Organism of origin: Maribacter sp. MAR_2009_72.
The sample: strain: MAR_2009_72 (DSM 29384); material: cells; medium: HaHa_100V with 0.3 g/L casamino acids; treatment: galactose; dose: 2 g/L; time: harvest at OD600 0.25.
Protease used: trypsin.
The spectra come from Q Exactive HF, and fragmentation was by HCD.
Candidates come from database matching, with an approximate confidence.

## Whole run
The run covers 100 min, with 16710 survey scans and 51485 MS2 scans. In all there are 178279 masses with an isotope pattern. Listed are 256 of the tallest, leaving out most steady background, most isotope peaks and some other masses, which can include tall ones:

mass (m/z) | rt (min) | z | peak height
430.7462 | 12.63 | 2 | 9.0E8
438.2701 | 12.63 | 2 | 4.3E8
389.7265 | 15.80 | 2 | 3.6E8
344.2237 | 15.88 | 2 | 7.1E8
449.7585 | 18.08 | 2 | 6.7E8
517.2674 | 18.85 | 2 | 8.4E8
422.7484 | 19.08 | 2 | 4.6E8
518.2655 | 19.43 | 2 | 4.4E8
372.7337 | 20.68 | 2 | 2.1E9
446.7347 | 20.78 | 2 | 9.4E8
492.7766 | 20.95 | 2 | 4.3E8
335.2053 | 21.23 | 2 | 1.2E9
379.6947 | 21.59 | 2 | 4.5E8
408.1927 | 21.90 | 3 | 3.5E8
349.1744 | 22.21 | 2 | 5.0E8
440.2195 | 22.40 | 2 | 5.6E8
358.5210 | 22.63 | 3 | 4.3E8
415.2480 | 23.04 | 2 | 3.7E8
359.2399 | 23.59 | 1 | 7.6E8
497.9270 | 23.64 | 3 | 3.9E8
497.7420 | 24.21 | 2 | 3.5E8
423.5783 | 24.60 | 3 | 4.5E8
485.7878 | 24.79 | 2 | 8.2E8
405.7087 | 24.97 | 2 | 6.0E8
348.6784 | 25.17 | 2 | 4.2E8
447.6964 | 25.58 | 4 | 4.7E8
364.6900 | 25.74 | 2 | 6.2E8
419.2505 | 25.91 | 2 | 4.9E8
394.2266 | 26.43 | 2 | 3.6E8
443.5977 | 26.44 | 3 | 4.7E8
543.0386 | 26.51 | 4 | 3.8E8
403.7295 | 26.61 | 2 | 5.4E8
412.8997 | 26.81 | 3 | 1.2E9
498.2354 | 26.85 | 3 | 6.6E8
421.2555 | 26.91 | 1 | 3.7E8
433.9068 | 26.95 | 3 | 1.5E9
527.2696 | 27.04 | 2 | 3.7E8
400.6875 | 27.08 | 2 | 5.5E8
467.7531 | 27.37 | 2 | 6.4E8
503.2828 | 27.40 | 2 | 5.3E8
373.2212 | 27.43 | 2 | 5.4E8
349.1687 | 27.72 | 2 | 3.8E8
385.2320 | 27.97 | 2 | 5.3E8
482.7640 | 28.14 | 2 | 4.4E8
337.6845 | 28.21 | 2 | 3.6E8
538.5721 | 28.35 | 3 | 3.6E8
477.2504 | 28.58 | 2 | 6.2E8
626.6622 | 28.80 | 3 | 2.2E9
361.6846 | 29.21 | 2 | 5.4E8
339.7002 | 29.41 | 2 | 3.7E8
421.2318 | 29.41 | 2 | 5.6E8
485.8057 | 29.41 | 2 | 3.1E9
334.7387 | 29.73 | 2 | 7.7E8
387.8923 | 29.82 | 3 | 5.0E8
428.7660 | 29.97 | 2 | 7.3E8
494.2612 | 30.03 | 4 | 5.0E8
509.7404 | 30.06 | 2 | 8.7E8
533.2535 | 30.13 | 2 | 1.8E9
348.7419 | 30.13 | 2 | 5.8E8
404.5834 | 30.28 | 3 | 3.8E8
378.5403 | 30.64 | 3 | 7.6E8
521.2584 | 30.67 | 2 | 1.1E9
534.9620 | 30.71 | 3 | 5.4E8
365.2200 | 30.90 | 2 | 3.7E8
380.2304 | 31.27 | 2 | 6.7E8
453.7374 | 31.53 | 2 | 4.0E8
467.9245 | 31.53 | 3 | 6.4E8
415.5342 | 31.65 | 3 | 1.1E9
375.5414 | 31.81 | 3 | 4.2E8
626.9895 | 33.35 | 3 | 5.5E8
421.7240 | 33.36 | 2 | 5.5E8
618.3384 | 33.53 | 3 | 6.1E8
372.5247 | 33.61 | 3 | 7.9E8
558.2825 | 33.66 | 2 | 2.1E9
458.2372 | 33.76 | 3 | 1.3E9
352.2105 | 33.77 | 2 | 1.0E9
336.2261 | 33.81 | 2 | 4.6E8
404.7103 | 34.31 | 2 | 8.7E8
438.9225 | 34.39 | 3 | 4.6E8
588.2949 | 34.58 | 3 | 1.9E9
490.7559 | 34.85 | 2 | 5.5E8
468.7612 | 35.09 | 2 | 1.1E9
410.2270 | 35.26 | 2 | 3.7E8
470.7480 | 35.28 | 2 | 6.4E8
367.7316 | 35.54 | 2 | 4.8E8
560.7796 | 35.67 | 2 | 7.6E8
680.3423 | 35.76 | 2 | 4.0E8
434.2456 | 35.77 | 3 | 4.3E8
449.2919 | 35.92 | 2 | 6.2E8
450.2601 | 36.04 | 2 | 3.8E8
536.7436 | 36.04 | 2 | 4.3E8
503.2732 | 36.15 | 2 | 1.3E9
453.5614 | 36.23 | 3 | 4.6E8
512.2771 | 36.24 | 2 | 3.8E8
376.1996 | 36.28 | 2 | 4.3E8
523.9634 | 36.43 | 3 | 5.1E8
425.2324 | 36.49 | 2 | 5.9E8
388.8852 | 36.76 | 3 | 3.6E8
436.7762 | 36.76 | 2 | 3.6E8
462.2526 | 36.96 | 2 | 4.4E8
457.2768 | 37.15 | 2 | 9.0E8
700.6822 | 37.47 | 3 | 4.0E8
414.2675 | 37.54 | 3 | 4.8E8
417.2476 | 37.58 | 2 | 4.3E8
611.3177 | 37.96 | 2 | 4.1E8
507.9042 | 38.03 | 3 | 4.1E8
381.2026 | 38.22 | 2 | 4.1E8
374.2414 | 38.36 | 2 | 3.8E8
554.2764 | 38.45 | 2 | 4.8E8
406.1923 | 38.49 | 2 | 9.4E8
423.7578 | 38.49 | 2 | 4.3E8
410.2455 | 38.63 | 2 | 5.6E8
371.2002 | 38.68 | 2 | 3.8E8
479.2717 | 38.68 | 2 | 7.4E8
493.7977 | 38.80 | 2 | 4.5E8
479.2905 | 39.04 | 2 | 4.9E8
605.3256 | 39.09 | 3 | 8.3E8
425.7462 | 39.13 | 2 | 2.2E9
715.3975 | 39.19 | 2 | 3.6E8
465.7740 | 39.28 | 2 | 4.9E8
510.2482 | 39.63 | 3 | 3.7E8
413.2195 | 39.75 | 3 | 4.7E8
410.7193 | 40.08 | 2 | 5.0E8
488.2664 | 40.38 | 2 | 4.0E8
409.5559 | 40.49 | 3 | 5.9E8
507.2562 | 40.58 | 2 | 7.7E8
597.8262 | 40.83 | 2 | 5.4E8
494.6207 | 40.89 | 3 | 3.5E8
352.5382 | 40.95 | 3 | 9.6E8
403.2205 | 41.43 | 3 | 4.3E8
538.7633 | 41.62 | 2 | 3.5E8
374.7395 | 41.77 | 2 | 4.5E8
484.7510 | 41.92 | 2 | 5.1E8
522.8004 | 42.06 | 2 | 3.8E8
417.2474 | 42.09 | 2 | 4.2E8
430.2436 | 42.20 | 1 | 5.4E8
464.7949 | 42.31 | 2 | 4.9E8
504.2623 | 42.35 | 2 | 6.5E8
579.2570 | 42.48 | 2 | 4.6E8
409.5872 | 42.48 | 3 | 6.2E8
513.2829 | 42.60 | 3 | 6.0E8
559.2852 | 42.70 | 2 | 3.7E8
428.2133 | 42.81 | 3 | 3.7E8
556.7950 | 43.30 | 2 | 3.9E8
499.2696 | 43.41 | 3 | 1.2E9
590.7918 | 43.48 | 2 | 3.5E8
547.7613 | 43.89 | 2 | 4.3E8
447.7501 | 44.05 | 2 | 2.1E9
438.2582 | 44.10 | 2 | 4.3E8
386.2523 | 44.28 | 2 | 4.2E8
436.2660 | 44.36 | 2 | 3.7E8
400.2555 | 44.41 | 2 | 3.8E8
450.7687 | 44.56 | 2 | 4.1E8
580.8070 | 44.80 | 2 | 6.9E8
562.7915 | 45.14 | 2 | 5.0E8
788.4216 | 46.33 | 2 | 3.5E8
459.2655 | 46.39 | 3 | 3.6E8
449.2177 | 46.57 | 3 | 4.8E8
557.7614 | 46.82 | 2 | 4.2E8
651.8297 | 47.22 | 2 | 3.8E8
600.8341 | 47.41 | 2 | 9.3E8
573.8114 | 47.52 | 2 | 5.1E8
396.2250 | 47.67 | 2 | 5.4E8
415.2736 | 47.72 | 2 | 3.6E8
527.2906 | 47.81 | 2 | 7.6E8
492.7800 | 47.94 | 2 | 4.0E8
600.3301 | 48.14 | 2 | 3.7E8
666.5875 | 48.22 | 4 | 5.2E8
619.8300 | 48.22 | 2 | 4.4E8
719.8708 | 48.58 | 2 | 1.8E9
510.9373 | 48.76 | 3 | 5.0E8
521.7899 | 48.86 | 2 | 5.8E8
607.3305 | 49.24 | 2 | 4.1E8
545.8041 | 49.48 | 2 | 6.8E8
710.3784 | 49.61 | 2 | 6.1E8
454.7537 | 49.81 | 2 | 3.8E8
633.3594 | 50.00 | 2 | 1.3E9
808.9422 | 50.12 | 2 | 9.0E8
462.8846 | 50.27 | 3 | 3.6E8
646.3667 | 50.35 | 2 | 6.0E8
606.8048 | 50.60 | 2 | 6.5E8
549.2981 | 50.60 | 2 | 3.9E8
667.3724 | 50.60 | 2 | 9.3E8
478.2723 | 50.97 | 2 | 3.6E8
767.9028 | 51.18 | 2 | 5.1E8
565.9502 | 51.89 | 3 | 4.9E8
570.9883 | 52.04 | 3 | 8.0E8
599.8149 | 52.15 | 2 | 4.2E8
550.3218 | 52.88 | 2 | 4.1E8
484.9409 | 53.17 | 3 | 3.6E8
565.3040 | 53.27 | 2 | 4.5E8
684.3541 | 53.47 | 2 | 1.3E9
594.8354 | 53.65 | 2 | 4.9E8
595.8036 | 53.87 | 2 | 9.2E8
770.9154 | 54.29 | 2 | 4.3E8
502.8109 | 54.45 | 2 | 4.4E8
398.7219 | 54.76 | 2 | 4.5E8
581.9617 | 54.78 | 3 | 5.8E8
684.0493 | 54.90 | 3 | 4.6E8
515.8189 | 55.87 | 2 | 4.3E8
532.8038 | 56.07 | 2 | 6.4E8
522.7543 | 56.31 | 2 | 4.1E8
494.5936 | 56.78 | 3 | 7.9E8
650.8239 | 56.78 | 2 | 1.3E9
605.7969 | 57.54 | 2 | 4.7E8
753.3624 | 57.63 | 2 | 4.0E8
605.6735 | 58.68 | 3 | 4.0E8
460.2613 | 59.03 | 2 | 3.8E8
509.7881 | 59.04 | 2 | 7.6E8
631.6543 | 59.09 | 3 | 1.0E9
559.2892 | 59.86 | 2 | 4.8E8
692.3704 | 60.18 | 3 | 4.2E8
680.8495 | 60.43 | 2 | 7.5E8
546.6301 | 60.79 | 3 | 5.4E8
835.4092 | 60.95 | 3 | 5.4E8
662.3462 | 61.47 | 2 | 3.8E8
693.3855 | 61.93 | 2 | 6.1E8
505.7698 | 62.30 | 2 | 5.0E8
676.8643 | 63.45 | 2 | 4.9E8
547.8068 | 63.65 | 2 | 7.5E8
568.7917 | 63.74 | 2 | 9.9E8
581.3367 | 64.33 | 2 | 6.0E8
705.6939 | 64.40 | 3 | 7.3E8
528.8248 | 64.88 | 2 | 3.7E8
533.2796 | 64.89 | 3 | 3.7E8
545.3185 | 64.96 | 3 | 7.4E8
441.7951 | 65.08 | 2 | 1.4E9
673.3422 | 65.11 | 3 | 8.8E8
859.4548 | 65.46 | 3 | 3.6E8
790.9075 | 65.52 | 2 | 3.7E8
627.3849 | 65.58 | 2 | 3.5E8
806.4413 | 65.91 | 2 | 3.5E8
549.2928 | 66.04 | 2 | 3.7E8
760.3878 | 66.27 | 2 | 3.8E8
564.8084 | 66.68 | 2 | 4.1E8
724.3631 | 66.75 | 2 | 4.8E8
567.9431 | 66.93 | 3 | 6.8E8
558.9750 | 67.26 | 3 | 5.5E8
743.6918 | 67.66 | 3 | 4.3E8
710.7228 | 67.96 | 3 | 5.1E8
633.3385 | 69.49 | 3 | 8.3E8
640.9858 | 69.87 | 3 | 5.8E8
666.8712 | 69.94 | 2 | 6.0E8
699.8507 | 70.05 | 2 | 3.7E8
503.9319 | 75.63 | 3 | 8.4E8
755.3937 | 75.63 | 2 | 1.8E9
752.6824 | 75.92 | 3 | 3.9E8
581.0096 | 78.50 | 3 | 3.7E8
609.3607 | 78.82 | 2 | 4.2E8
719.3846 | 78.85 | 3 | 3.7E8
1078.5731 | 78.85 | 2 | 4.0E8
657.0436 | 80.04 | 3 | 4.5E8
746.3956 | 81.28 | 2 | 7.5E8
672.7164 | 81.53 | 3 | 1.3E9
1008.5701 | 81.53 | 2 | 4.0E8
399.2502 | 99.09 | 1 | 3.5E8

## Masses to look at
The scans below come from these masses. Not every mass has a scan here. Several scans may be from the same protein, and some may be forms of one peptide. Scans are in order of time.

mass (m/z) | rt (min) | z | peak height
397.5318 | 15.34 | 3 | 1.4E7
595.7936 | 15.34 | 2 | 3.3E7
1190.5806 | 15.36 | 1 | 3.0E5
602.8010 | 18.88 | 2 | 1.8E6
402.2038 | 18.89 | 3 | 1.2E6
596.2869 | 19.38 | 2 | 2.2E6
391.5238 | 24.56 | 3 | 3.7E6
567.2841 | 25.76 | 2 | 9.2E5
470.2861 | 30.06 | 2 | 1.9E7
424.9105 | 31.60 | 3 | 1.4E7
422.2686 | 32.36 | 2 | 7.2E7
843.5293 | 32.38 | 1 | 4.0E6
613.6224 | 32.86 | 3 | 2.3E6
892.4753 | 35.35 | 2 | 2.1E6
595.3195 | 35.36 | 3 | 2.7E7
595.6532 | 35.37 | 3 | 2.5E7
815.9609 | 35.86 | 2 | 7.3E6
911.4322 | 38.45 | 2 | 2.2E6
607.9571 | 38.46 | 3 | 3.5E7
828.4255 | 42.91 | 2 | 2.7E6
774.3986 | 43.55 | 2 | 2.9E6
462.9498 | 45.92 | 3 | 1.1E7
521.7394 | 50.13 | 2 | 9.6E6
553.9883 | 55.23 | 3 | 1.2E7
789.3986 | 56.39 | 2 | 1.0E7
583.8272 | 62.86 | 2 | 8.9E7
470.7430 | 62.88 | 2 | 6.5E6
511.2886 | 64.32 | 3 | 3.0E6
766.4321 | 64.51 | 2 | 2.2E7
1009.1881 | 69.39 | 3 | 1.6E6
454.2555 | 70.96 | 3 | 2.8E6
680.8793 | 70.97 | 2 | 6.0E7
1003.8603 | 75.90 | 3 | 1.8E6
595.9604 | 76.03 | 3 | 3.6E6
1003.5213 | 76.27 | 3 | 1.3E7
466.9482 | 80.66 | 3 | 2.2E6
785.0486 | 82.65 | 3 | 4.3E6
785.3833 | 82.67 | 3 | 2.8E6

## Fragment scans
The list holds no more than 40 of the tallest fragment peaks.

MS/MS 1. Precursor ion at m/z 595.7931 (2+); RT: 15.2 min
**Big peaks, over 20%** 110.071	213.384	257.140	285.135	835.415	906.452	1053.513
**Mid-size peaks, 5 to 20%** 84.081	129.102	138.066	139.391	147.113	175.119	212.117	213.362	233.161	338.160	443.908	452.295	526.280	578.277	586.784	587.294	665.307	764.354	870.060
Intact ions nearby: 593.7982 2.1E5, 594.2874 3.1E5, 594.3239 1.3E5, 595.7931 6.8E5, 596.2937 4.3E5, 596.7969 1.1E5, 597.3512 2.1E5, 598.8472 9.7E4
Best match: HFAAVSTNSEK, 99%
Interpreted peaks: 84.081 is immonium K-17 | 110.071 is immonium H | 129.102 is y(1)-18 | 147.113 is y(1) | 257.140 is a(2) | 285.135 is b(2) | 338.160 is b(3)-18 | 526.280 is b(5) | 578.277 is y(5) | 586.784 is precursor-18^2 | 665.307 is y(6) | 835.415 is y(8) | 906.452 is y(9) | 1053.513 is y(10)

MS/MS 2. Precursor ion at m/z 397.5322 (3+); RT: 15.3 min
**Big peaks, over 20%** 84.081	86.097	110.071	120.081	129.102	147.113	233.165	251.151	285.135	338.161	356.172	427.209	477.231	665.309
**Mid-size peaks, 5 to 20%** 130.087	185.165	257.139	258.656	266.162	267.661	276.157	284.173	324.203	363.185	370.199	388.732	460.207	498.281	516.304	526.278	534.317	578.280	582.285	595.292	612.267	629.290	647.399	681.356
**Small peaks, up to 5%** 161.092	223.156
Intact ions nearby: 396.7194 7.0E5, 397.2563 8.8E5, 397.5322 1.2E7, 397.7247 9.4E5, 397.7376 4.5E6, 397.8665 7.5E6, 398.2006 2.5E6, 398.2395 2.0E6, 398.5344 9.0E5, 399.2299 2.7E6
Same neutral mass as scan 1, in a different charge state and at about the same time. Shared peaks include scan 1's b(2), b(5), y(1), y(5) and y(6).
Best match: HFAAVSTNSEK, 99%
Interpreted peaks: 84.081 is immonium K-17 | 110.071 is immonium H | 120.081 is immonium F | 129.102 is y(1)-18 | 130.087 is y(1)-17 | 147.113 is y(1) | 257.139 is a(2) | 276.157 is y(2) | 285.135 is b(2) | 338.161 is b(3)-18 | 356.172 is b(3) | 363.185 is y(3) | 427.209 is b(4) | 460.207 is y(4)-17 | 477.231 is y(4) | 498.281 is a(5) | 526.278 is b(5) | 578.280 is y(5) | 665.309 is y(6)

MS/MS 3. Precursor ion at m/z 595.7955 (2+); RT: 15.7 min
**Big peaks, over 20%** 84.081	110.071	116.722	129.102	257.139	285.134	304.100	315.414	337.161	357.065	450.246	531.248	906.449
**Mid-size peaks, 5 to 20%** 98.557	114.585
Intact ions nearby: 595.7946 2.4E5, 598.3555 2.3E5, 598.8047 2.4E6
Best match: HFAAVSTNSEK, 60%; alternatively other, 40%
Interpreted peaks: 84.081 is immonium K-17 | 110.071 is immonium H | 129.102 is y(1)-18 | 257.139 is a(2) | 285.134 is b(2) | 906.449 is y(9)

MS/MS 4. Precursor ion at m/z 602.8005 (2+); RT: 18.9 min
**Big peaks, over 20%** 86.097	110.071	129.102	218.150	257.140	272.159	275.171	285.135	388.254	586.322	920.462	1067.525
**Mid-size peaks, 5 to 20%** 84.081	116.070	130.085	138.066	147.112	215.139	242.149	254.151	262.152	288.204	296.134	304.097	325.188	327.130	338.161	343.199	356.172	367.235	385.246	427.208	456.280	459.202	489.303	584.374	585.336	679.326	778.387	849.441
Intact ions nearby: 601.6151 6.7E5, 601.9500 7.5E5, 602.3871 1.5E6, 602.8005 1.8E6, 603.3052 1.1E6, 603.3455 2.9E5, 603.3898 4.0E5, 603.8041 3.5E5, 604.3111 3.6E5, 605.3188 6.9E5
Best match: HFAAVSTNTEK, 99%
Interpreted peaks: 84.081 is immonium K-17 | 110.071 is immonium H | 129.102 is y(1)-18 | 130.085 is y(1)-17 | 147.112 is y(1) | 242.149 is int AAV | 257.140 is a(2) | 285.135 is b(2) | 338.161 is b(3)-18 | 356.172 is b(3) | 427.208 is b(4) | 679.326 is y(6) | 778.387 is y(7) | 849.441 is y(8) | 920.462 is y(9) | 1067.525 is y(10)

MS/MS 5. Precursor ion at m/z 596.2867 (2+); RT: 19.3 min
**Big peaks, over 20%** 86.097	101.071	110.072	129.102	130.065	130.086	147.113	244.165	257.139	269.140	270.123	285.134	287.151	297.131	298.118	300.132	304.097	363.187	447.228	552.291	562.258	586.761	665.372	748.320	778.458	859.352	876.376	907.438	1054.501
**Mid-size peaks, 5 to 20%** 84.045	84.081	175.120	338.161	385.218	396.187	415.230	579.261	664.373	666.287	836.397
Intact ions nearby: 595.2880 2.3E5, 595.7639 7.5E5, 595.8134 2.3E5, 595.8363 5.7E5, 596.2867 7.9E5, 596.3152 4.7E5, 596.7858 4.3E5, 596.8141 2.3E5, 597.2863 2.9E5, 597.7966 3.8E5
Relative to scan 2, the neutral mass is about 0.98 Da heavier. Shared peaks include that scan's b(2), y(1) and y(3). Shifted by that mass: that scan's y(5) to 579.261, y(6) to 666.287.
Best match: HFAAVSTN(+0.98)SEK, 98%
Interpreted peaks: 84.045 is immonium E-18 | 84.081 is immonium K-17 | 110.072 is immonium H | 129.102 is y(1)-18 | 130.086 is y(1)-17 | 147.113 is y(1) | 257.139 is a(2) | 285.134 is b(2) | 338.161 is b(3)-18 | 363.187 is y(3) | 579.261 is y(5) | 666.287 is y(6) | 836.397 is y(8) | 907.438 is y(9) | 1054.501 is y(10)

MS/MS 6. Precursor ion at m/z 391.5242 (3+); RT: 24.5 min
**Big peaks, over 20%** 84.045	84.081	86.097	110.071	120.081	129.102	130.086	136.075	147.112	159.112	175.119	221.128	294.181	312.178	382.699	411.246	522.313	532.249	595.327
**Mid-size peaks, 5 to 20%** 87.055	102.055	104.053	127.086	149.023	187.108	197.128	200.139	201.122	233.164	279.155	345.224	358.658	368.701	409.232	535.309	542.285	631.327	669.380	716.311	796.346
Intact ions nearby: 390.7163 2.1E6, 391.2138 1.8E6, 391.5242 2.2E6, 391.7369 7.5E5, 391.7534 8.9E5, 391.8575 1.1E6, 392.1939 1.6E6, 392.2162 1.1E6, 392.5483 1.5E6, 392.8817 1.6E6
Best match: TFKADSNDFK, 90%
Interpreted peaks: 84.081 is immonium K-17 | 87.055 is immonium N | 120.081 is immonium F | 129.102 is y(1)-18 | 130.086 is y(1)-17 | 147.112 is y(1) | 221.128 is a(2) | 294.181 is y(2) | 796.346 is y(7)

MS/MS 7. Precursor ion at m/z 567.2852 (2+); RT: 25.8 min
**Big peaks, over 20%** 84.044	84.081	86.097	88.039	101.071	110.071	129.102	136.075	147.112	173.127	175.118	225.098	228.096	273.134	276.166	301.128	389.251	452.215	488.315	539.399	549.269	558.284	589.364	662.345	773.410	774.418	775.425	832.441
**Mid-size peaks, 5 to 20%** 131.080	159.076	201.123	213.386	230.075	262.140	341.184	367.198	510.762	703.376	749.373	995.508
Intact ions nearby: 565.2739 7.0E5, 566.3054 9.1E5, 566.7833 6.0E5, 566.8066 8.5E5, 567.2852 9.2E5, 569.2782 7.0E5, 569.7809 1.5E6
Best match: DNQGETVITR isolated at M+1, 99%
Interpreted peaks: 84.044 is immonium E-18 | 86.097 is immonium L/I | 88.039 is a(1) | 101.071 is immonium Q | 175.118 is y(1) | 230.075 is b(2) | 276.166 is y(2) | 389.251 is y(3) | 488.315 is y(4) | 589.364 is y(5) | 775.425 is y(7)

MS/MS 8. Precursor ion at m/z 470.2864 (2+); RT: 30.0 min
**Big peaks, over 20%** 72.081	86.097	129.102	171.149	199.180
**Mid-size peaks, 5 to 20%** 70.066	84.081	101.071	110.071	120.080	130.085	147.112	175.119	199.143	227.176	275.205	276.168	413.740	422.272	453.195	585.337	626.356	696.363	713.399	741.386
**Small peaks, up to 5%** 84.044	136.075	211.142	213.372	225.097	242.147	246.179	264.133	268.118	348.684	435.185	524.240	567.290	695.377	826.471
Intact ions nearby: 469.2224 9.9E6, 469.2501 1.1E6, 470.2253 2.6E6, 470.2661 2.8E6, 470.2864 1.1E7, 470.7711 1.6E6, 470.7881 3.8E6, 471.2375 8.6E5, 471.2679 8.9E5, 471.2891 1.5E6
Best match: LLQYFKK, 99%
Interpreted peaks: 84.044 is immonium Q-17 | 84.081 is immonium K-17 | 86.097 is immonium L/I | 101.071 is immonium Q | 120.080 is immonium F | 129.102 is y(1)-18 | 130.085 is y(1)-17 | 136.075 is immonium Y | 147.112 is y(1) | 199.180 is a(2) | 227.176 is b(2) | 242.147 is int LQ | 275.205 is y(2) | 276.168 is int FK | 348.684 is y(5)-17^2 | 413.740 is y(6)^2 | 422.272 is y(3) | 567.290 is int QYFK | 585.337 is y(4) | 696.363 is y(5)-17 | 713.399 is y(5) | 826.471 is y(6)

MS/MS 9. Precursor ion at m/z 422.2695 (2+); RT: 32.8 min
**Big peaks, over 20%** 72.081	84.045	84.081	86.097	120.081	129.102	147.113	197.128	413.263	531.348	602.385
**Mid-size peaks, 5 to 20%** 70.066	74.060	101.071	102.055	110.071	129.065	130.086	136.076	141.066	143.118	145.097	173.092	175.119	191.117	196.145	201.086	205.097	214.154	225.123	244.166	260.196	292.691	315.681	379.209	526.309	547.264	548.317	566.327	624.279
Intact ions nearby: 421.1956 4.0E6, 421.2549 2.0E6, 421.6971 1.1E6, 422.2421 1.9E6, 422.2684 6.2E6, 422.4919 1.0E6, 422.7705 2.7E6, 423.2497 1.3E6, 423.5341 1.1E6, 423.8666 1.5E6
Best match: QLAGTILK, 99%
Interpreted peaks: 74.060 is immonium T | 84.045 is immonium Q-17 | 84.081 is immonium K-17 | 86.097 is immonium L/I | 101.071 is a(1) | 129.065 is int AG | 129.102 is y(1)-18 | 130.086 is y(1)-17 | 147.113 is y(1) | 214.154 is a(2) | 225.123 is b(2)-17 | 260.196 is y(2) | 292.691 is y(6)-18^2 | 413.263 is precursor-18^2 | 531.348 is y(5) | 566.327 is b(6)-18 | 602.385 is y(6)

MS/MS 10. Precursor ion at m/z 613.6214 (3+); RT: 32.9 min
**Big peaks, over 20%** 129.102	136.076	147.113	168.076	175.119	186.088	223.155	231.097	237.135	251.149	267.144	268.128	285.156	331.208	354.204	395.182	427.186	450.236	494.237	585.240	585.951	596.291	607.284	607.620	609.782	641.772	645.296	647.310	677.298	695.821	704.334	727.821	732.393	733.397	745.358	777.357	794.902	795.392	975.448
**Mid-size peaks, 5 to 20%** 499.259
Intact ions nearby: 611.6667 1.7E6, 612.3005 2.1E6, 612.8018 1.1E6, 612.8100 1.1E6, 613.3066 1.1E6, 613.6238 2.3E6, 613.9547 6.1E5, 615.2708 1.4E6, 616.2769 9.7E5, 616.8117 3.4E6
Best match: QGVVTAINSDDREMM(+15.99)R isolated at M+1, 50%; alternatively QGVVTAINSDDREM(+15.99)MR isolated at M+1, 50%
The peaks do not settle the modification site.
Interpreted peaks, taking the likeliest candidate: 168.076 is b(2)-18 | 175.119 is y(1) | 186.088 is b(2) | 267.144 is b(3)-18 | 268.128 is b(3)-17 | 285.156 is b(3) | 427.186 is y(6)^2 | 585.240 is y(9)^2 | 607.284 is precursor-18^3 | 607.620 is precursor-17^3 | 645.296 is y(11)-64^2 | 677.298 is y(11)^2 | 695.821 is y(12)-64^2 | 727.821 is y(12)^2 | 745.358 is y(13)-64^2 | 777.357 is y(13)^2

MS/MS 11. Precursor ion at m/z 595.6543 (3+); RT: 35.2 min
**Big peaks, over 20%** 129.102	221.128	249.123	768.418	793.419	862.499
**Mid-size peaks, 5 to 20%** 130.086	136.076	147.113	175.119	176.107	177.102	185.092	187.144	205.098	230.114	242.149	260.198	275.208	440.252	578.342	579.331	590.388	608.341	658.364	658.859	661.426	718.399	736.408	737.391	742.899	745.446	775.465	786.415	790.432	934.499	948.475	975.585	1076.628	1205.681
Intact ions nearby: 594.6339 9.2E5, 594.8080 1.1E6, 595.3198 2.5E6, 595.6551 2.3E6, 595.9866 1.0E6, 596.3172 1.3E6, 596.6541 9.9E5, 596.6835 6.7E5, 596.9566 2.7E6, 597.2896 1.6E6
Best match: TFTTQETLSNATTIKK isolated at M+1, 99%
Interpreted peaks: 129.102 is y(1)-18 | 130.086 is y(1)-17 | 147.113 is y(1) | 221.128 is a(2) | 230.114 is int TQ | 249.123 is b(2) | 275.208 is y(2) | 590.388 is y(5) | 658.364 is y(12)-18^2 | 658.859 is y(12)-17^2 | 661.426 is y(6) | 768.418 is y(14)^2 | 775.465 is y(7) | 862.499 is y(8) | 975.585 is y(9) | 1076.628 is y(10) | 1205.681 is y(11)

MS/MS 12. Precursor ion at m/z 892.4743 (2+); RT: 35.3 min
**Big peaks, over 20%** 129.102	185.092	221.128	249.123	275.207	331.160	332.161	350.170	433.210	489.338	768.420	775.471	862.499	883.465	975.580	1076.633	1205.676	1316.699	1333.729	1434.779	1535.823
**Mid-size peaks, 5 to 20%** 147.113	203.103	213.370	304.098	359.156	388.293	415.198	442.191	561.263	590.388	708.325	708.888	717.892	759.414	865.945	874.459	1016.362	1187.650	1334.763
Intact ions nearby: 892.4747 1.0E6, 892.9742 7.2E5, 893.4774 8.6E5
Best match: TFTTQETLSNATTIKK, 99%
Interpreted peaks: 129.102 is y(1)-18 | 147.113 is y(1) | 185.092 is int TT-18 | 203.103 is int TT | 221.128 is a(2) | 249.123 is b(2) | 275.207 is y(2) | 331.160 is int TTQ | 332.161 is b(3)-18 | 350.170 is b(3) | 359.156 is int TQE | 388.293 is y(3) | 433.210 is b(4)-18 | 489.338 is y(4) | 561.263 is b(5)-18 | 590.388 is y(5) | 708.325 is b(6) | 708.888 is y(13)-18^2 | 717.892 is y(13)^2 | 759.414 is y(14)-18^2 | 768.420 is y(14)^2 | 775.471 is y(7) | 862.499 is y(8) | 883.465 is precursor-18^2 | 975.580 is y(9) | 1076.633 is y(10) | 1187.650 is y(11)-18 | 1205.676 is y(11) | 1316.699 is y(12)-17 | 1333.729 is y(12) | 1434.779 is y(13) | 1535.823 is y(14)

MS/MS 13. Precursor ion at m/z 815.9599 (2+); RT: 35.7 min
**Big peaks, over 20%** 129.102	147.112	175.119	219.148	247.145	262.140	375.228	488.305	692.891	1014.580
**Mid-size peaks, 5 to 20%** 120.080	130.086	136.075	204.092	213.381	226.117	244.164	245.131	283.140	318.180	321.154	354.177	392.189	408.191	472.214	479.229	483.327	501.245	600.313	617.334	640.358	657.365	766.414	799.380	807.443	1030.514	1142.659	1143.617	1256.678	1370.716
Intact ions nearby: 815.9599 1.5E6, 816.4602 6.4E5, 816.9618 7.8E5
Best match: no reliable match

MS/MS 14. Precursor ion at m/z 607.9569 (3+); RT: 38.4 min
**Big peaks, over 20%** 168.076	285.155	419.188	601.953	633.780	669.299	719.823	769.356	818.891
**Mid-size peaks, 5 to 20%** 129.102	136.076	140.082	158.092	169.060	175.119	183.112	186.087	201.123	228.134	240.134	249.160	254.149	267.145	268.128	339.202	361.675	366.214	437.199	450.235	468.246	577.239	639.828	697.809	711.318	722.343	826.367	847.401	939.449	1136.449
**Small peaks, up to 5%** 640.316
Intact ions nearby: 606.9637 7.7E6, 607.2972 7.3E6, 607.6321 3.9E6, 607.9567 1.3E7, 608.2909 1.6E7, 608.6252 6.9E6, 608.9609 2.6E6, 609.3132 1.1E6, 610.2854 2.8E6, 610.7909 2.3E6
Best match: QGVVTAINSDDREMMR, 99%
Interpreted peaks: 158.092 is a(2) | 168.076 is b(2)-18 | 169.060 is b(2)-17 | 175.119 is y(1) | 183.112 is int VT-18 | 186.087 is b(2) | 201.123 is int VT | 228.134 is int IN | 267.145 is b(3)-18 | 268.128 is b(3)-17 | 285.155 is b(3) | 361.675 is y(5)^2 | 366.214 is b(4)-18 | 419.188 is y(6)^2 | 437.199 is y(3) | 468.246 is b(5)-17 | 577.239 is y(9)^2 | 601.953 is precursor-18^3 | 633.780 is y(10)^2 | 669.299 is y(11)^2 | 719.823 is y(12)^2 | 722.343 is y(5) | 769.356 is y(13)^2 | 818.891 is y(14)^2 | 847.401 is y(15)^2 | 1136.449 is y(9)-17

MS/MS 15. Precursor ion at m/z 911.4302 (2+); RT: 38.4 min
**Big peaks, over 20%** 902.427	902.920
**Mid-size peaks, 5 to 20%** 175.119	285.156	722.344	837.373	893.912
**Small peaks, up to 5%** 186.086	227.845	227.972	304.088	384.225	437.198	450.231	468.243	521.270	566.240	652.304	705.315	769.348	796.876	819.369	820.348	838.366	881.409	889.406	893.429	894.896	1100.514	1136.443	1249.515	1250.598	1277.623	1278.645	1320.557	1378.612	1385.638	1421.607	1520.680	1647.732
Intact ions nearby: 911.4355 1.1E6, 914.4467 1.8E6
The same neutral mass as scan 14, in a different charge state and at about the same time. Recurring here: scan 14's b(2), b(3), y(1), y(3), y(5) and y(13)^2.
Best match: QGVVTAINSDDREMMR, 99%
Interpreted peaks: 175.119 is y(1) | 186.086 is b(2) | 285.156 is b(3) | 384.225 is b(4) | 437.198 is y(3) | 468.243 is b(5)-17 | 566.240 is y(4) | 705.315 is y(5)-17 | 722.344 is y(5) | 769.348 is y(13)^2 | 819.369 is y(6)-18 | 820.348 is y(6)-17 | 837.373 is y(6) | 902.427 is precursor-18^2 | 902.920 is precursor-17^2 | 1100.514 is b(11) | 1136.443 is y(9)-17 | 1249.515 is y(10)-17 | 1320.557 is y(11)-17 | 1385.638 is b(13) | 1421.607 is y(12)-17 | 1520.680 is y(13)-17 | 1647.732 is b(15)

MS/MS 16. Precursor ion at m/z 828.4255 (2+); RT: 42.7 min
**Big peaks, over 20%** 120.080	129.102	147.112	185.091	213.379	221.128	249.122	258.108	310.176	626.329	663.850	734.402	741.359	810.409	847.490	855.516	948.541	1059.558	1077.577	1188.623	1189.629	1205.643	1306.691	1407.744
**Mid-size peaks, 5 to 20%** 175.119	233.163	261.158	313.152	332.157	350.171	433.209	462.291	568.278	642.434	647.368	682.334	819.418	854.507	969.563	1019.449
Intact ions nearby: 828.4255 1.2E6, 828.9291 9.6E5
Relative to scan 12, this peptide measures about 128.10 Da lighter. The peaks in common include that scan's b(2), b(3) and y(1). Shifted by that mass: scan 12's y(5) to 462.291 (y(4) here), y(7) to 647.368 (y(6) here), y(8) to 734.402 (y(7) here), y(9) to 847.490 (y(8) here), y(10) to 948.541 (y(9) here).
Best match: TFTTQETLSNATTIK, 99%
Interpreted peaks: 120.080 is immonium F | 129.102 is y(1)-18 | 147.112 is y(1) | 221.128 is a(2) | 249.122 is b(2) | 258.108 is int QE | 332.157 is b(3)-18 | 350.171 is b(3) | 433.209 is b(4)-18 | 462.291 is y(4) | 647.368 is y(6) | 734.402 is y(7) | 819.418 is precursor-18^2 | 847.490 is y(8) | 948.541 is y(9) | 1059.558 is y(10)-18 | 1077.577 is y(10) | 1188.623 is y(11)-17 | 1189.629 is y(11)-17 M+1 | 1205.643 is y(11) | 1306.691 is y(12) | 1407.744 is y(13)

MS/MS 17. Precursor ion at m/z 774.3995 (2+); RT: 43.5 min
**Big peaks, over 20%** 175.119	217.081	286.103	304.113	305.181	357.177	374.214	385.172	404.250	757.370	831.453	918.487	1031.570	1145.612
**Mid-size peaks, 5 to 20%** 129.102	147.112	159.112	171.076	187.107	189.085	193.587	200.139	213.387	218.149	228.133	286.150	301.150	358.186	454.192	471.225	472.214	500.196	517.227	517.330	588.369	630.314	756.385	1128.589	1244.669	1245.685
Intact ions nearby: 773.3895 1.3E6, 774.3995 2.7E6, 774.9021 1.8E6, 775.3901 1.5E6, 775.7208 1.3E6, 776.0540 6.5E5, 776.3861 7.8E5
Best match: TDSVNLSNEALVSAK, 99%
Interpreted peaks: 129.102 is y(1)-18 | 147.112 is y(1) | 159.112 is int SV-28 | 187.107 is int SV | 189.085 is a(2) | 200.139 is y(2)-18 | 217.081 is b(2) | 218.149 is y(2) | 228.133 is int NL | 286.103 is b(3)-18 | 301.150 is int SVN | 304.113 is b(3) | 305.181 is y(3) | 385.172 is b(4)-18 | 404.250 is y(4) | 500.196 is b(5)-17 | 517.227 is b(5) | 517.330 is y(5) | 588.369 is y(6) | 831.453 is y(8) | 918.487 is y(9) | 1031.570 is y(10) | 1128.589 is y(11)-17 | 1145.612 is y(11) | 1244.669 is y(12)

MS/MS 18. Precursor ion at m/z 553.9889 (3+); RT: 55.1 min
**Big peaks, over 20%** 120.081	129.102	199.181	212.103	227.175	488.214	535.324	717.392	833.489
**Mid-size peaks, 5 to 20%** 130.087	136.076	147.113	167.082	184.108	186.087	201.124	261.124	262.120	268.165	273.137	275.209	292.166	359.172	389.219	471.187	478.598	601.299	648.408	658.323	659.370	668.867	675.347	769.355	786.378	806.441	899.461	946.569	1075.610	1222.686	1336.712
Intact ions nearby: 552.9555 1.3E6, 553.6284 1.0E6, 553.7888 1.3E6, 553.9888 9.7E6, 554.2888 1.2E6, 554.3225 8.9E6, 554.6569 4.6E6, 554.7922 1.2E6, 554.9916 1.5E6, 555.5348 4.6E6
Best match: LIPNFELGQIPYKK, 99%
Interpreted peaks: 120.081 is immonium F | 129.102 is y(1)-18 | 130.087 is y(1)-17 | 136.076 is immonium Y | 147.113 is y(1) | 184.108 is int PN-28 | 186.087 is int GQ | 199.181 is a(2) | 212.103 is int PN | 227.175 is b(2) | 261.124 is int PY | 262.120 is int NF | 268.165 is y(4)^2 | 275.209 is y(2) | 292.166 is int YK | 359.172 is int PNF | 389.219 is int PYK | 478.598 is y(12)^3 | 488.214 is int PNFE | 535.324 is y(4) | 601.299 is int PNFEL | 648.408 is y(5) | 658.323 is int PNFELG | 668.867 is y(11)^2 | 717.392 is y(12)^2 | 833.489 is y(7) | 946.569 is y(8) | 1075.610 is y(9) | 1222.686 is b(11)

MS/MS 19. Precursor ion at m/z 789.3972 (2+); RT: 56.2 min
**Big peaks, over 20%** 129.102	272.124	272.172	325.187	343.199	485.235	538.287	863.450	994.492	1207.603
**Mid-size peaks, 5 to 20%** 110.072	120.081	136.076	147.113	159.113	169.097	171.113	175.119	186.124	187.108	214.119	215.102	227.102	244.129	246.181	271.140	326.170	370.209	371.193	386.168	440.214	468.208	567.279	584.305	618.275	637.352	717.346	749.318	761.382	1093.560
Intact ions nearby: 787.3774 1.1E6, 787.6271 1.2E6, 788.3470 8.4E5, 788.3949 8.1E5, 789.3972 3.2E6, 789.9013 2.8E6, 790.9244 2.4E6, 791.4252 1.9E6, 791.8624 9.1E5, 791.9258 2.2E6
Best match: VDGVNVMPEVYEVK, 99%
Interpreted peaks: 129.102 is y(1)-18 | 136.076 is immonium Y | 147.113 is y(1) | 186.124 is int VN-28 | 187.108 is a(2) | 214.119 is int VN | 215.102 is b(2) | 227.102 is int PE | 244.129 is a(3) | 246.181 is y(2) | 271.140 is int GVN | 272.124 is b(3) | 326.170 is int PEV | 343.199 is a(4) | 370.209 is int GVNV | 371.193 is b(4) | 386.168 is int DGVN | 468.208 is b(5)-17 | 485.235 is b(5) | 538.287 is y(4) | 567.279 is b(6)-17 | 584.305 is b(6) | 618.275 is int PEVYE | 637.352 is y(5) | 717.346 is int PEVYEV | 863.450 is y(7) | 994.492 is y(8) | 1093.560 is y(9) | 1207.603 is y(10)

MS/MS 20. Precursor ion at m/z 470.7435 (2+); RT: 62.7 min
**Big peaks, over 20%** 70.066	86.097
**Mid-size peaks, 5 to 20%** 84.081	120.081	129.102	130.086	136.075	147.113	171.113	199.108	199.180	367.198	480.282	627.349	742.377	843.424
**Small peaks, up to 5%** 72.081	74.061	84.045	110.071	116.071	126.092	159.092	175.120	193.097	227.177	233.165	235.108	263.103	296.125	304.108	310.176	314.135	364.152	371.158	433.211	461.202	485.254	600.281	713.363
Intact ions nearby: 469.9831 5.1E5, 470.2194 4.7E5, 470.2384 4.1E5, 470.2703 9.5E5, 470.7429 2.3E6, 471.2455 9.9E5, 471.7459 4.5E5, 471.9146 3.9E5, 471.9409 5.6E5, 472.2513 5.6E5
Best match: PTDFIGYK, 99%
Interpreted peaks: 70.066 is immonium P | 74.061 is immonium T | 84.081 is immonium K-17 | 86.097 is immonium L/I | 120.081 is immonium F | 129.102 is y(1)-18 | 130.086 is y(1)-17 | 136.075 is immonium Y | 147.113 is y(1) | 171.113 is a(2) | 199.108 is b(2) | 235.108 is int DF-28 | 263.103 is int DF | 296.125 is b(3)-18 | 310.176 is y(2) | 314.135 is b(3) | 364.152 is int TDF | 367.198 is y(3) | 433.211 is a(4) | 461.202 is b(4) | 480.282 is y(4) | 627.349 is y(5) | 742.377 is y(6) | 843.424 is y(7)

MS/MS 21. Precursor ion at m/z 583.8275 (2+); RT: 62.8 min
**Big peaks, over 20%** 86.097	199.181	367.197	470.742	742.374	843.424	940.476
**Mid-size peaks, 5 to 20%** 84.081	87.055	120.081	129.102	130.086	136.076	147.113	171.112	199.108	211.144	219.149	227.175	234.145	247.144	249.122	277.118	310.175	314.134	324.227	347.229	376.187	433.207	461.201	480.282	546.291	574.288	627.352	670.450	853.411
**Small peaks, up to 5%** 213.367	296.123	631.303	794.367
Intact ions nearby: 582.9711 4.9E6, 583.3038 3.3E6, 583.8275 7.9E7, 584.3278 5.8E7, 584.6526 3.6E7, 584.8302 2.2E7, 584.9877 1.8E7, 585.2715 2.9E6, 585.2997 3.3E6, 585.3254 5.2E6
Against scan 20, the neutral mass is about 226.17 Da heavier. The two peak together, so the shorter may have broken off the longer in the ion source. Recurring here: scan 20's y(1), y(2), y(3), y(4), y(5), y(6) and y(7).
Best match: LIPTDFIGYK, 99%
Interpreted peaks: 84.081 is immonium K-17 | 86.097 is immonium L/I | 120.081 is immonium F | 129.102 is y(1)-18 | 130.086 is y(1)-17 | 136.076 is immonium Y | 147.113 is y(1) | 171.112 is int IG | 199.108 is int PT | 199.181 is a(2) | 211.144 is int IP | 227.175 is b(2) | 296.123 is int PTD-18 | 310.175 is y(2) | 314.134 is int PTD | 324.227 is b(3) | 367.197 is y(3) | 376.187 is int DFI | 433.207 is int DFIG | 461.201 is int PTDF | 470.742 is y(8)^2 | 480.282 is y(4) | 574.288 is int PTDFI | 627.352 is y(5) | 631.303 is int PTDFIG | 742.374 is y(6) | 843.424 is y(7) | 940.476 is y(8)

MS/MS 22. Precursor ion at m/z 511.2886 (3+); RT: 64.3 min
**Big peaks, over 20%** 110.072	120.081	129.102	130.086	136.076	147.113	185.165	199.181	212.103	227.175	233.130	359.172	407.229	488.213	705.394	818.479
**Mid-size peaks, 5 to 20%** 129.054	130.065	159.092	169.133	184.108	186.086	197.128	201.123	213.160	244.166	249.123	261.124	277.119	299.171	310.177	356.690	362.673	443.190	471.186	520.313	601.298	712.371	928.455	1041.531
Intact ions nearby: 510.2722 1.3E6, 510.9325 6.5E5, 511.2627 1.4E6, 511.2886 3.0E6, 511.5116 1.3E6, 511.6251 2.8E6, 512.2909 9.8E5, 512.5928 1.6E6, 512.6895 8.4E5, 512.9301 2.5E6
Relative to scan 18, this peptide measures about 128.10 Da lighter. Recurring here: scan 18's b(2) and y(1). Shifted by that mass: scan 18's y(4) to 407.229 (y(3) here), y(5) to 520.313 (y(4) here), y(7) to 705.394 (y(6) here), y(8) to 818.479 (y(7) here).
Best match: LIPNFELGQIPYK, 99%
Interpreted peaks: 120.081 is immonium F | 129.102 is y(1)-18 | 130.086 is y(1)-17 | 136.076 is immonium Y | 147.113 is y(1) | 184.108 is int PN-28 | 186.086 is int GQ | 199.181 is a(2) | 212.103 is int PN | 227.175 is b(2) | 233.130 is int PY-28 | 249.123 is int FE-28 | 261.124 is int PY | 277.119 is int FE | 299.171 is int LGQ | 310.177 is y(2) | 359.172 is int PNF | 407.229 is y(3) | 488.213 is int PNFE | 520.313 is y(4) | 601.298 is int PNFEL | 705.394 is y(6) | 818.479 is y(7)

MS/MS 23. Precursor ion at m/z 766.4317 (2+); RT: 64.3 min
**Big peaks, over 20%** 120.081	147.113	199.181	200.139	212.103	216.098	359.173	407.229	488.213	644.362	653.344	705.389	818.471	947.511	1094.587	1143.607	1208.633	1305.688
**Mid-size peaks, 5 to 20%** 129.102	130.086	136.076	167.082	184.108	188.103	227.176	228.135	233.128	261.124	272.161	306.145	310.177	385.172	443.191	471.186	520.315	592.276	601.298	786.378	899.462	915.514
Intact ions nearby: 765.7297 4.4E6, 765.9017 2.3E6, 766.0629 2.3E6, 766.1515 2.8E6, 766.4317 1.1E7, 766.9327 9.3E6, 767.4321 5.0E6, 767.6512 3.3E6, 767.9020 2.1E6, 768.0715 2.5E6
The same neutral mass as scan 22, at another charge and at about the same time. Shared peaks include scan 22's b(2), y(1), y(2), y(3), y(4), y(6) and y(7).
Best match: LIPNFELGQIPYK, 99%
Interpreted peaks: 120.081 is immonium F | 129.102 is y(1)-18 | 130.086 is y(1)-17 | 136.076 is immonium Y | 147.113 is y(1) | 184.108 is int PN-28 | 199.181 is a(2) | 212.103 is int PN | 227.176 is b(2) | 233.128 is int PY-28 | 261.124 is int PY | 310.177 is y(2) | 359.173 is int PNF | 407.229 is y(3) | 488.213 is int PNFE | 520.315 is y(4) | 601.298 is int PNFEL | 653.344 is y(11)^2 | 705.389 is y(6) | 818.471 is y(7) | 947.511 is y(8) | 1094.587 is y(9) | 1208.633 is y(10) | 1305.688 is y(11)

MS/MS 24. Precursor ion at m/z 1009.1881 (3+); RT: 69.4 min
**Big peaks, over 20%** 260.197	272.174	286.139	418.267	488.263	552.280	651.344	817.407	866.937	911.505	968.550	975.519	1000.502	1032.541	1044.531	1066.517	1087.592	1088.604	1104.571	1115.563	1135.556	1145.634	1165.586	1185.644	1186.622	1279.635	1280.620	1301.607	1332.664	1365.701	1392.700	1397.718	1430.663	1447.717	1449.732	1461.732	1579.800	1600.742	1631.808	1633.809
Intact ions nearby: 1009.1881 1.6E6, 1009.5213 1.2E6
Best match: GYTGKPFTDVVNIGIGGSDLGPAM(+15.99)VTEALK isolated at M+2, 90%
Interpreted peaks: 260.197 is y(2) | 286.139 is int DLG | 488.263 is y(9)^2 | 975.519 is y(9) | 1032.541 is y(10) | 1066.517 is b(10) | 1145.634 is y(11) | 1165.586 is b(11) | 1279.635 is b(12) | 1392.700 is b(13) | 1449.732 is b(14) | 1461.732 is y(15) | 1631.808 is y(17)

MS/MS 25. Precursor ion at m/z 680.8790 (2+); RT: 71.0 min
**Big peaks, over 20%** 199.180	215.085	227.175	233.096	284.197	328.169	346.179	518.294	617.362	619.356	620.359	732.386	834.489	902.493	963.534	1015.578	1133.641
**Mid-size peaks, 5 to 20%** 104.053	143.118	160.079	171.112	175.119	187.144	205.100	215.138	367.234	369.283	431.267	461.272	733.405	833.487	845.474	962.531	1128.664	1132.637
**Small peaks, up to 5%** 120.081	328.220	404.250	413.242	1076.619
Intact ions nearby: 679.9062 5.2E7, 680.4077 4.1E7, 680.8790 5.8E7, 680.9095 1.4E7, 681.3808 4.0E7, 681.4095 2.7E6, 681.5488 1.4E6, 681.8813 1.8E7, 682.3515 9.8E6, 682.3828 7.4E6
Best match: MTLLGIDVGGSGIK, 99%
Interpreted peaks: 104.053 is immonium M | 143.118 is int LG-28 | 171.112 is int LG | 187.144 is int TL-28 | 199.180 is int LL-28 | 205.100 is a(2) | 215.085 is b(2)-18 | 215.138 is int TL | 227.175 is int LL | 233.096 is b(2) | 284.197 is int LLG | 328.169 is b(3)-18 | 346.179 is b(3) | 404.250 is y(4) | 461.272 is y(5) | 518.294 is y(6) | 617.362 is y(7) | 732.386 is y(8) | 845.474 is y(9) | 902.493 is y(10) | 1015.578 is y(11) | 1128.664 is y(12)

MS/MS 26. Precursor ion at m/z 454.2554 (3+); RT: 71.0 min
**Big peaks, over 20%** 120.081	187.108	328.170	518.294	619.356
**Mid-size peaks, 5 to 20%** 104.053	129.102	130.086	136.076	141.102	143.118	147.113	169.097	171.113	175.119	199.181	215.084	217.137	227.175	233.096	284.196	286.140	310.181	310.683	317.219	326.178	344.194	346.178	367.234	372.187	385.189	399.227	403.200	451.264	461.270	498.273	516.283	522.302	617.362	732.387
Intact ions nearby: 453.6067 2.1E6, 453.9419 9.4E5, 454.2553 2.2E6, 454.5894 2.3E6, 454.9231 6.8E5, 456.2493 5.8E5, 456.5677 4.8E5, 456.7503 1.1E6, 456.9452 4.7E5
Same neutral mass as scan 25, in a different charge state and at about the same time. Recurring here: scan 25's b(2), b(3), y(5), y(6), y(7) and y(8).
Best match: MTLLGIDVGGSGIK, 98%
Interpreted peaks: 104.053 is immonium M | 129.102 is y(1)-18 | 130.086 is y(1)-17 | 143.118 is int LG-28 | 147.113 is y(1) | 171.113 is int LG | 199.181 is int LL-28 | 215.084 is b(2)-18 | 227.175 is int LL | 233.096 is b(2) | 284.196 is int LLG | 286.140 is int GID | 317.219 is y(3) | 328.170 is b(3)-18 | 346.178 is b(3) | 399.227 is int LGID | 461.270 is y(5) | 498.273 is b(5)-18 | 516.283 is b(5) | 518.294 is y(6) | 617.362 is y(7) | 732.387 is y(8)

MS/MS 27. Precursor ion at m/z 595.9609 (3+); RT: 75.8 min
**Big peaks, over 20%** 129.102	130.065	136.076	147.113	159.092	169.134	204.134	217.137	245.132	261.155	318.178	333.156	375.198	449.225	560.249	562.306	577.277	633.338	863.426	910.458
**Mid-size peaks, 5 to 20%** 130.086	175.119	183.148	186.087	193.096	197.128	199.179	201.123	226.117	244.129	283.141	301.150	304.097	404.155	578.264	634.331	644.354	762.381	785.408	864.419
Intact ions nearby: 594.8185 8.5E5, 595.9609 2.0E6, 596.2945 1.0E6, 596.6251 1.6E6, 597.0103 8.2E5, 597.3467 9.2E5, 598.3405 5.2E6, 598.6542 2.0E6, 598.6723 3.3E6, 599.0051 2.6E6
Best match: LMANFFAQTEALMNGK, 99%
Interpreted peaks: 129.102 is y(1)-18 | 130.086 is y(1)-17 | 147.113 is y(1) | 204.134 is y(2) | 217.137 is a(2) | 245.132 is b(2) | 301.150 is y(3)-17 | 318.178 is y(3) | 333.156 is int ANF | 449.225 is y(4) | 560.249 is b(5)-17 | 562.306 is y(5) | 577.277 is b(5) | 633.338 is y(6) | 762.381 is y(7) | 863.426 is y(8)

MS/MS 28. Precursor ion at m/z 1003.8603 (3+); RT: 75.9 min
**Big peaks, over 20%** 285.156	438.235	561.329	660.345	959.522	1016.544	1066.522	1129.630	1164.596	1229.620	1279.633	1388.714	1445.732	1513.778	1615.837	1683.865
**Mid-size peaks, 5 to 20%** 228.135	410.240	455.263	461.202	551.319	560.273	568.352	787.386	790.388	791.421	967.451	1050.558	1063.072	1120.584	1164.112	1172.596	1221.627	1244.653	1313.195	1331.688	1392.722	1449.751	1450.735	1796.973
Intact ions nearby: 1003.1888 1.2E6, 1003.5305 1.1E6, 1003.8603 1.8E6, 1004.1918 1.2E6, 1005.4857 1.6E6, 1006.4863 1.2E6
Best match: GYTGKPFTDVVNIGIGGSDLGPAMVTEALK isolated at M+2, 90%
Interpreted peaks: 228.135 is int NI | 285.156 is int NIG | 461.202 is int PFTD | 560.273 is int PFTDV | 561.329 is y(5) | 959.522 is y(9) | 967.451 is b(9) | 1016.544 is y(10) | 1066.522 is b(10) | 1120.584 is y(23)-17^2 | 1129.630 is y(11) | 1244.653 is y(12) | 1279.633 is b(12) | 1331.688 is y(13) | 1388.714 is y(14) | 1392.722 is b(13) | 1445.732 is y(15) | 1449.751 is b(14) | 1615.837 is y(17)

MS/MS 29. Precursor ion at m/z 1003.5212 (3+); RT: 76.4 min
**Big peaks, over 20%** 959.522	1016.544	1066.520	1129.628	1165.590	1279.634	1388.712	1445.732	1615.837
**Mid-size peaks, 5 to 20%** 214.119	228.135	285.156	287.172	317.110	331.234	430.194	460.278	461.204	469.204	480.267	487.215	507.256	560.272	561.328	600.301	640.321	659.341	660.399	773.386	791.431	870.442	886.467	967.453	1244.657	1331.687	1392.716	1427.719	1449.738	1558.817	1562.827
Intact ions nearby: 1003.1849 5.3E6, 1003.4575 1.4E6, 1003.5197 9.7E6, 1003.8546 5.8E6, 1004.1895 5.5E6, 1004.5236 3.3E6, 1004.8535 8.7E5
Best match: GYTGKPFTDVVNIGIGGSDLGPAMVTEALK isolated at M+1, 99%
Interpreted peaks: 214.119 is int VN | 228.135 is int NI | 285.156 is int NIG | 287.172 is int TGK | 317.110 is int GGSD | 331.234 is y(3) | 460.278 is y(4) | 461.204 is int PFTD | 480.267 is y(9)^2 | 507.256 is b(5) | 560.272 is int PFTDV | 561.328 is y(5) | 640.321 is b(12)^2 | 659.341 is int PFTDVV | 660.399 is y(6) | 791.431 is y(7) | 959.522 is y(9) | 967.453 is b(9) | 1016.544 is y(10) | 1066.520 is b(10) | 1129.628 is y(11) | 1165.590 is b(11) | 1244.657 is y(12) | 1279.634 is b(12) | 1331.687 is y(13) | 1388.712 is y(14) | 1392.716 is b(13) | 1427.719 is y(15)-18 | 1445.732 is y(15) | 1449.738 is b(14) | 1558.817 is y(16) | 1562.827 is b(15) | 1615.837 is y(17)

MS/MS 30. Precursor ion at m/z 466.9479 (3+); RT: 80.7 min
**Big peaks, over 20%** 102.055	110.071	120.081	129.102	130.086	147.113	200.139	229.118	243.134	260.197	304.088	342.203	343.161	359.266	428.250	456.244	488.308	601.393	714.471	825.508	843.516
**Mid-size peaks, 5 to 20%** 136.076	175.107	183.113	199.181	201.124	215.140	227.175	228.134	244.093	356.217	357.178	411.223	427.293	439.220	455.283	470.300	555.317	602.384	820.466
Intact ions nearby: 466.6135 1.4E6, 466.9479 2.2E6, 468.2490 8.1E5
Best match: VENLVELLEVLK isolated at M+1, 99%
Interpreted peaks: 102.055 is immonium E | 129.102 is y(1)-18 | 130.086 is y(1)-17 | 147.113 is y(1) | 199.181 is int LL-28 | 200.139 is int NL-28 | 201.124 is a(2) | 215.140 is int EL-28 | 227.175 is int LL | 228.134 is int NL | 229.118 is b(2) | 243.134 is int EL | 244.093 is int EN | 260.197 is y(2) | 342.203 is int LVE | 343.161 is b(3) | 356.217 is int ELL | 357.178 is int ENL | 359.266 is y(3) | 428.250 is a(4) | 439.220 is b(4)-17 | 455.283 is int LVEL | 456.244 is b(4) | 470.300 is y(4)-18 | 488.308 is y(4) | 555.317 is b(5) | 601.393 is y(5) | 714.471 is y(6) | 825.508 is y(7)-18 | 843.516 is y(7)

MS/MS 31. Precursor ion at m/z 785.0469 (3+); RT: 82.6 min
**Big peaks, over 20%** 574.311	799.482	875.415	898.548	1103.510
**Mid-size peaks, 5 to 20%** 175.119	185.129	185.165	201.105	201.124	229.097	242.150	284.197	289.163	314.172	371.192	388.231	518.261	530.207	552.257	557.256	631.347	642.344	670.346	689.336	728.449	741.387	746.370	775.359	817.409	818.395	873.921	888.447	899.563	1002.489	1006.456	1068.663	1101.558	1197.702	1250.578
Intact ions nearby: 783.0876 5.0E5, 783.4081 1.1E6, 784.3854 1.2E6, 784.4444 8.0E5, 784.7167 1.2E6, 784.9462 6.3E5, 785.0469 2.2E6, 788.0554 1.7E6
Best match: IAEFGIDAANVFPMWDWVGGR isolated at M+2, 99%
Interpreted peaks: 175.119 is y(1) | 185.129 is b(2) | 289.163 is y(3) | 314.172 is b(3) | 371.192 is int IDAA | 388.231 is y(4) | 518.261 is b(5) | 530.207 is int PMWD | 552.257 is y(9)^2 | 574.311 is y(5) | 631.347 is b(6) | 689.336 is y(6) | 746.370 is b(7) | 817.409 is b(8) | 875.415 is y(7) | 888.447 is b(9) | 1002.489 is b(10) | 1006.456 is y(8) | 1101.558 is b(11) | 1103.510 is y(9) | 1250.578 is y(10)

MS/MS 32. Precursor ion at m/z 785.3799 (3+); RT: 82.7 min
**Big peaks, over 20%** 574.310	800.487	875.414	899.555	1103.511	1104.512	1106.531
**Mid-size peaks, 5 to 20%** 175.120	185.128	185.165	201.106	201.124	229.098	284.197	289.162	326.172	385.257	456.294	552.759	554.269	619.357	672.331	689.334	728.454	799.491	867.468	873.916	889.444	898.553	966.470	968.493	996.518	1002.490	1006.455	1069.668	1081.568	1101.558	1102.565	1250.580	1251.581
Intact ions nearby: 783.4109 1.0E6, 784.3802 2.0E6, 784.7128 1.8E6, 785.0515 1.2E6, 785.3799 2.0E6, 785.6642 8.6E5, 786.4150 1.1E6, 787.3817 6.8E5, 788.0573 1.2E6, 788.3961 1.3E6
Best match: IAEFGIDAANVFPMWDWVGGR isolated at M+3, 98%
Interpreted peaks: 175.120 is y(1) | 185.128 is b(2) | 289.162 is y(3) | 574.310 is y(5) | 689.334 is y(6) | 875.414 is y(7) | 1002.490 is b(10) | 1006.455 is y(8) | 1101.558 is b(11) | 1102.565 is b(11) M+1 | 1103.511 is y(9) | 1104.512 is y(9) M+1 | 1250.580 is y(10) | 1251.581 is y(10) M+1

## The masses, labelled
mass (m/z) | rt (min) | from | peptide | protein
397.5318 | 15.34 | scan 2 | HFAAVSTNSEK | pgi
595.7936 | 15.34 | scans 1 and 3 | HFAAVSTNSEK | pgi
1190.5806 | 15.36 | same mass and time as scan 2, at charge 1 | HFAAVSTNSEK | pgi
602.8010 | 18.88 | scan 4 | HFAAVSTNTEK | a variant or close relative of pgi
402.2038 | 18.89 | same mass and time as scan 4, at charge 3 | HFAAVSTNTEK | a variant or close relative of pgi
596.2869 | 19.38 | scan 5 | HFAAVSTN(+0.98)SEK | pgi
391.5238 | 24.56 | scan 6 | TFKADSNDFK | -
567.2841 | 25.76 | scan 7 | DNQGETVITR isolated at M+1 | -
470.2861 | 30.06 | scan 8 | LLQYFKK | pgi
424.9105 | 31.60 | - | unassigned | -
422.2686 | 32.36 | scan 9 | QLAGTILK | pgi
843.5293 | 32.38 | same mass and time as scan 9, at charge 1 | QLAGTILK | pgi
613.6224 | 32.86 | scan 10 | QGVVTAINSDDREMM(+15.99)R isolated at M+1 (site uncertain) | -
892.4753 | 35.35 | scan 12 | TFTTQETLSNATTIKK | pgi
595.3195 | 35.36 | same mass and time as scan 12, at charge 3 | TFTTQETLSNATTIKK | pgi
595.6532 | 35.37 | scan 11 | TFTTQETLSNATTIKK isolated at M+1 | pgi
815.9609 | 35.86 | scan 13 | unassigned | -
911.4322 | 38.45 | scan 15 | QGVVTAINSDDREMMR | -
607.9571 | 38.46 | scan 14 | QGVVTAINSDDREMMR | -
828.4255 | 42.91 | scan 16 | TFTTQETLSNATTIK | pgi
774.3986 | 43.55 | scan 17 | TDSVNLSNEALVSAK | -
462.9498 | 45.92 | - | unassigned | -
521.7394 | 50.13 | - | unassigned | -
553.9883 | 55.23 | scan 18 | LIPNFELGQIPYKK | Polyphosphate glucokinase (A0A1H4NTM7)
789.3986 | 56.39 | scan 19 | VDGVNVMPEVYEVK | pgi
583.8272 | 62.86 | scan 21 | LIPTDFIGYK | a variant or close relative of pgi
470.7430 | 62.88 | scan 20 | PTDFIGYK | a variant or close relative of pgi
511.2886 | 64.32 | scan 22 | LIPNFELGQIPYK | Polyphosphate glucokinase (A0A1H4NTM7)
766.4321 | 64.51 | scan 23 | LIPNFELGQIPYK | Polyphosphate glucokinase (A0A1H4NTM7)
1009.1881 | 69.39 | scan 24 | GYTGKPFTDVVNIGIGGSDLGPAM(+15.99)VTEALK isolated at M+2 | pgi
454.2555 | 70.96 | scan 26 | MTLLGIDVGGSGIK | Polyphosphate glucokinase (A0A1H4NTM7)
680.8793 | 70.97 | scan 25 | MTLLGIDVGGSGIK | Polyphosphate glucokinase (A0A1H4NTM7)
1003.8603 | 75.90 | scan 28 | GYTGKPFTDVVNIGIGGSDLGPAMVTEALK isolated at M+2 | pgi
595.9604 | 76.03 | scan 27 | LMANFFAQTEALMNGK | a variant or close relative of pgi
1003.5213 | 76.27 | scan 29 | GYTGKPFTDVVNIGIGGSDLGPAMVTEALK isolated at M+1 | pgi
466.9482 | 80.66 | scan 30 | VENLVELLEVLK isolated at M+1 | -
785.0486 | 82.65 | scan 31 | IAEFGIDAANVFPMWDWVGGR isolated at M+2 | pgi
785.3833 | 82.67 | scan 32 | IAEFGIDAANVFPMWDWVGGR isolated at M+3 | pgi

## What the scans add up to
- Scans 1, 2, 4, 5, 8, 9, 11, 12, 16, 19, 20, 21, 24, 27, 28, 29, 31 and 32: 12 peptides of Glucose-6-phosphate isomerase (pgi, A0A1H4KFU8, Maribacter dokdonensis) or of its close relatives. Scan 3 may belong here too.
- Scans 18, 22, 23, 25 and 26: 3 peptides of Polyphosphate glucokinase (SAMN05192540_2058, A0A1H4NTM7, Maribacter dokdonensis). These scans cover residues 1-14 and 145-158 of its 249 residues.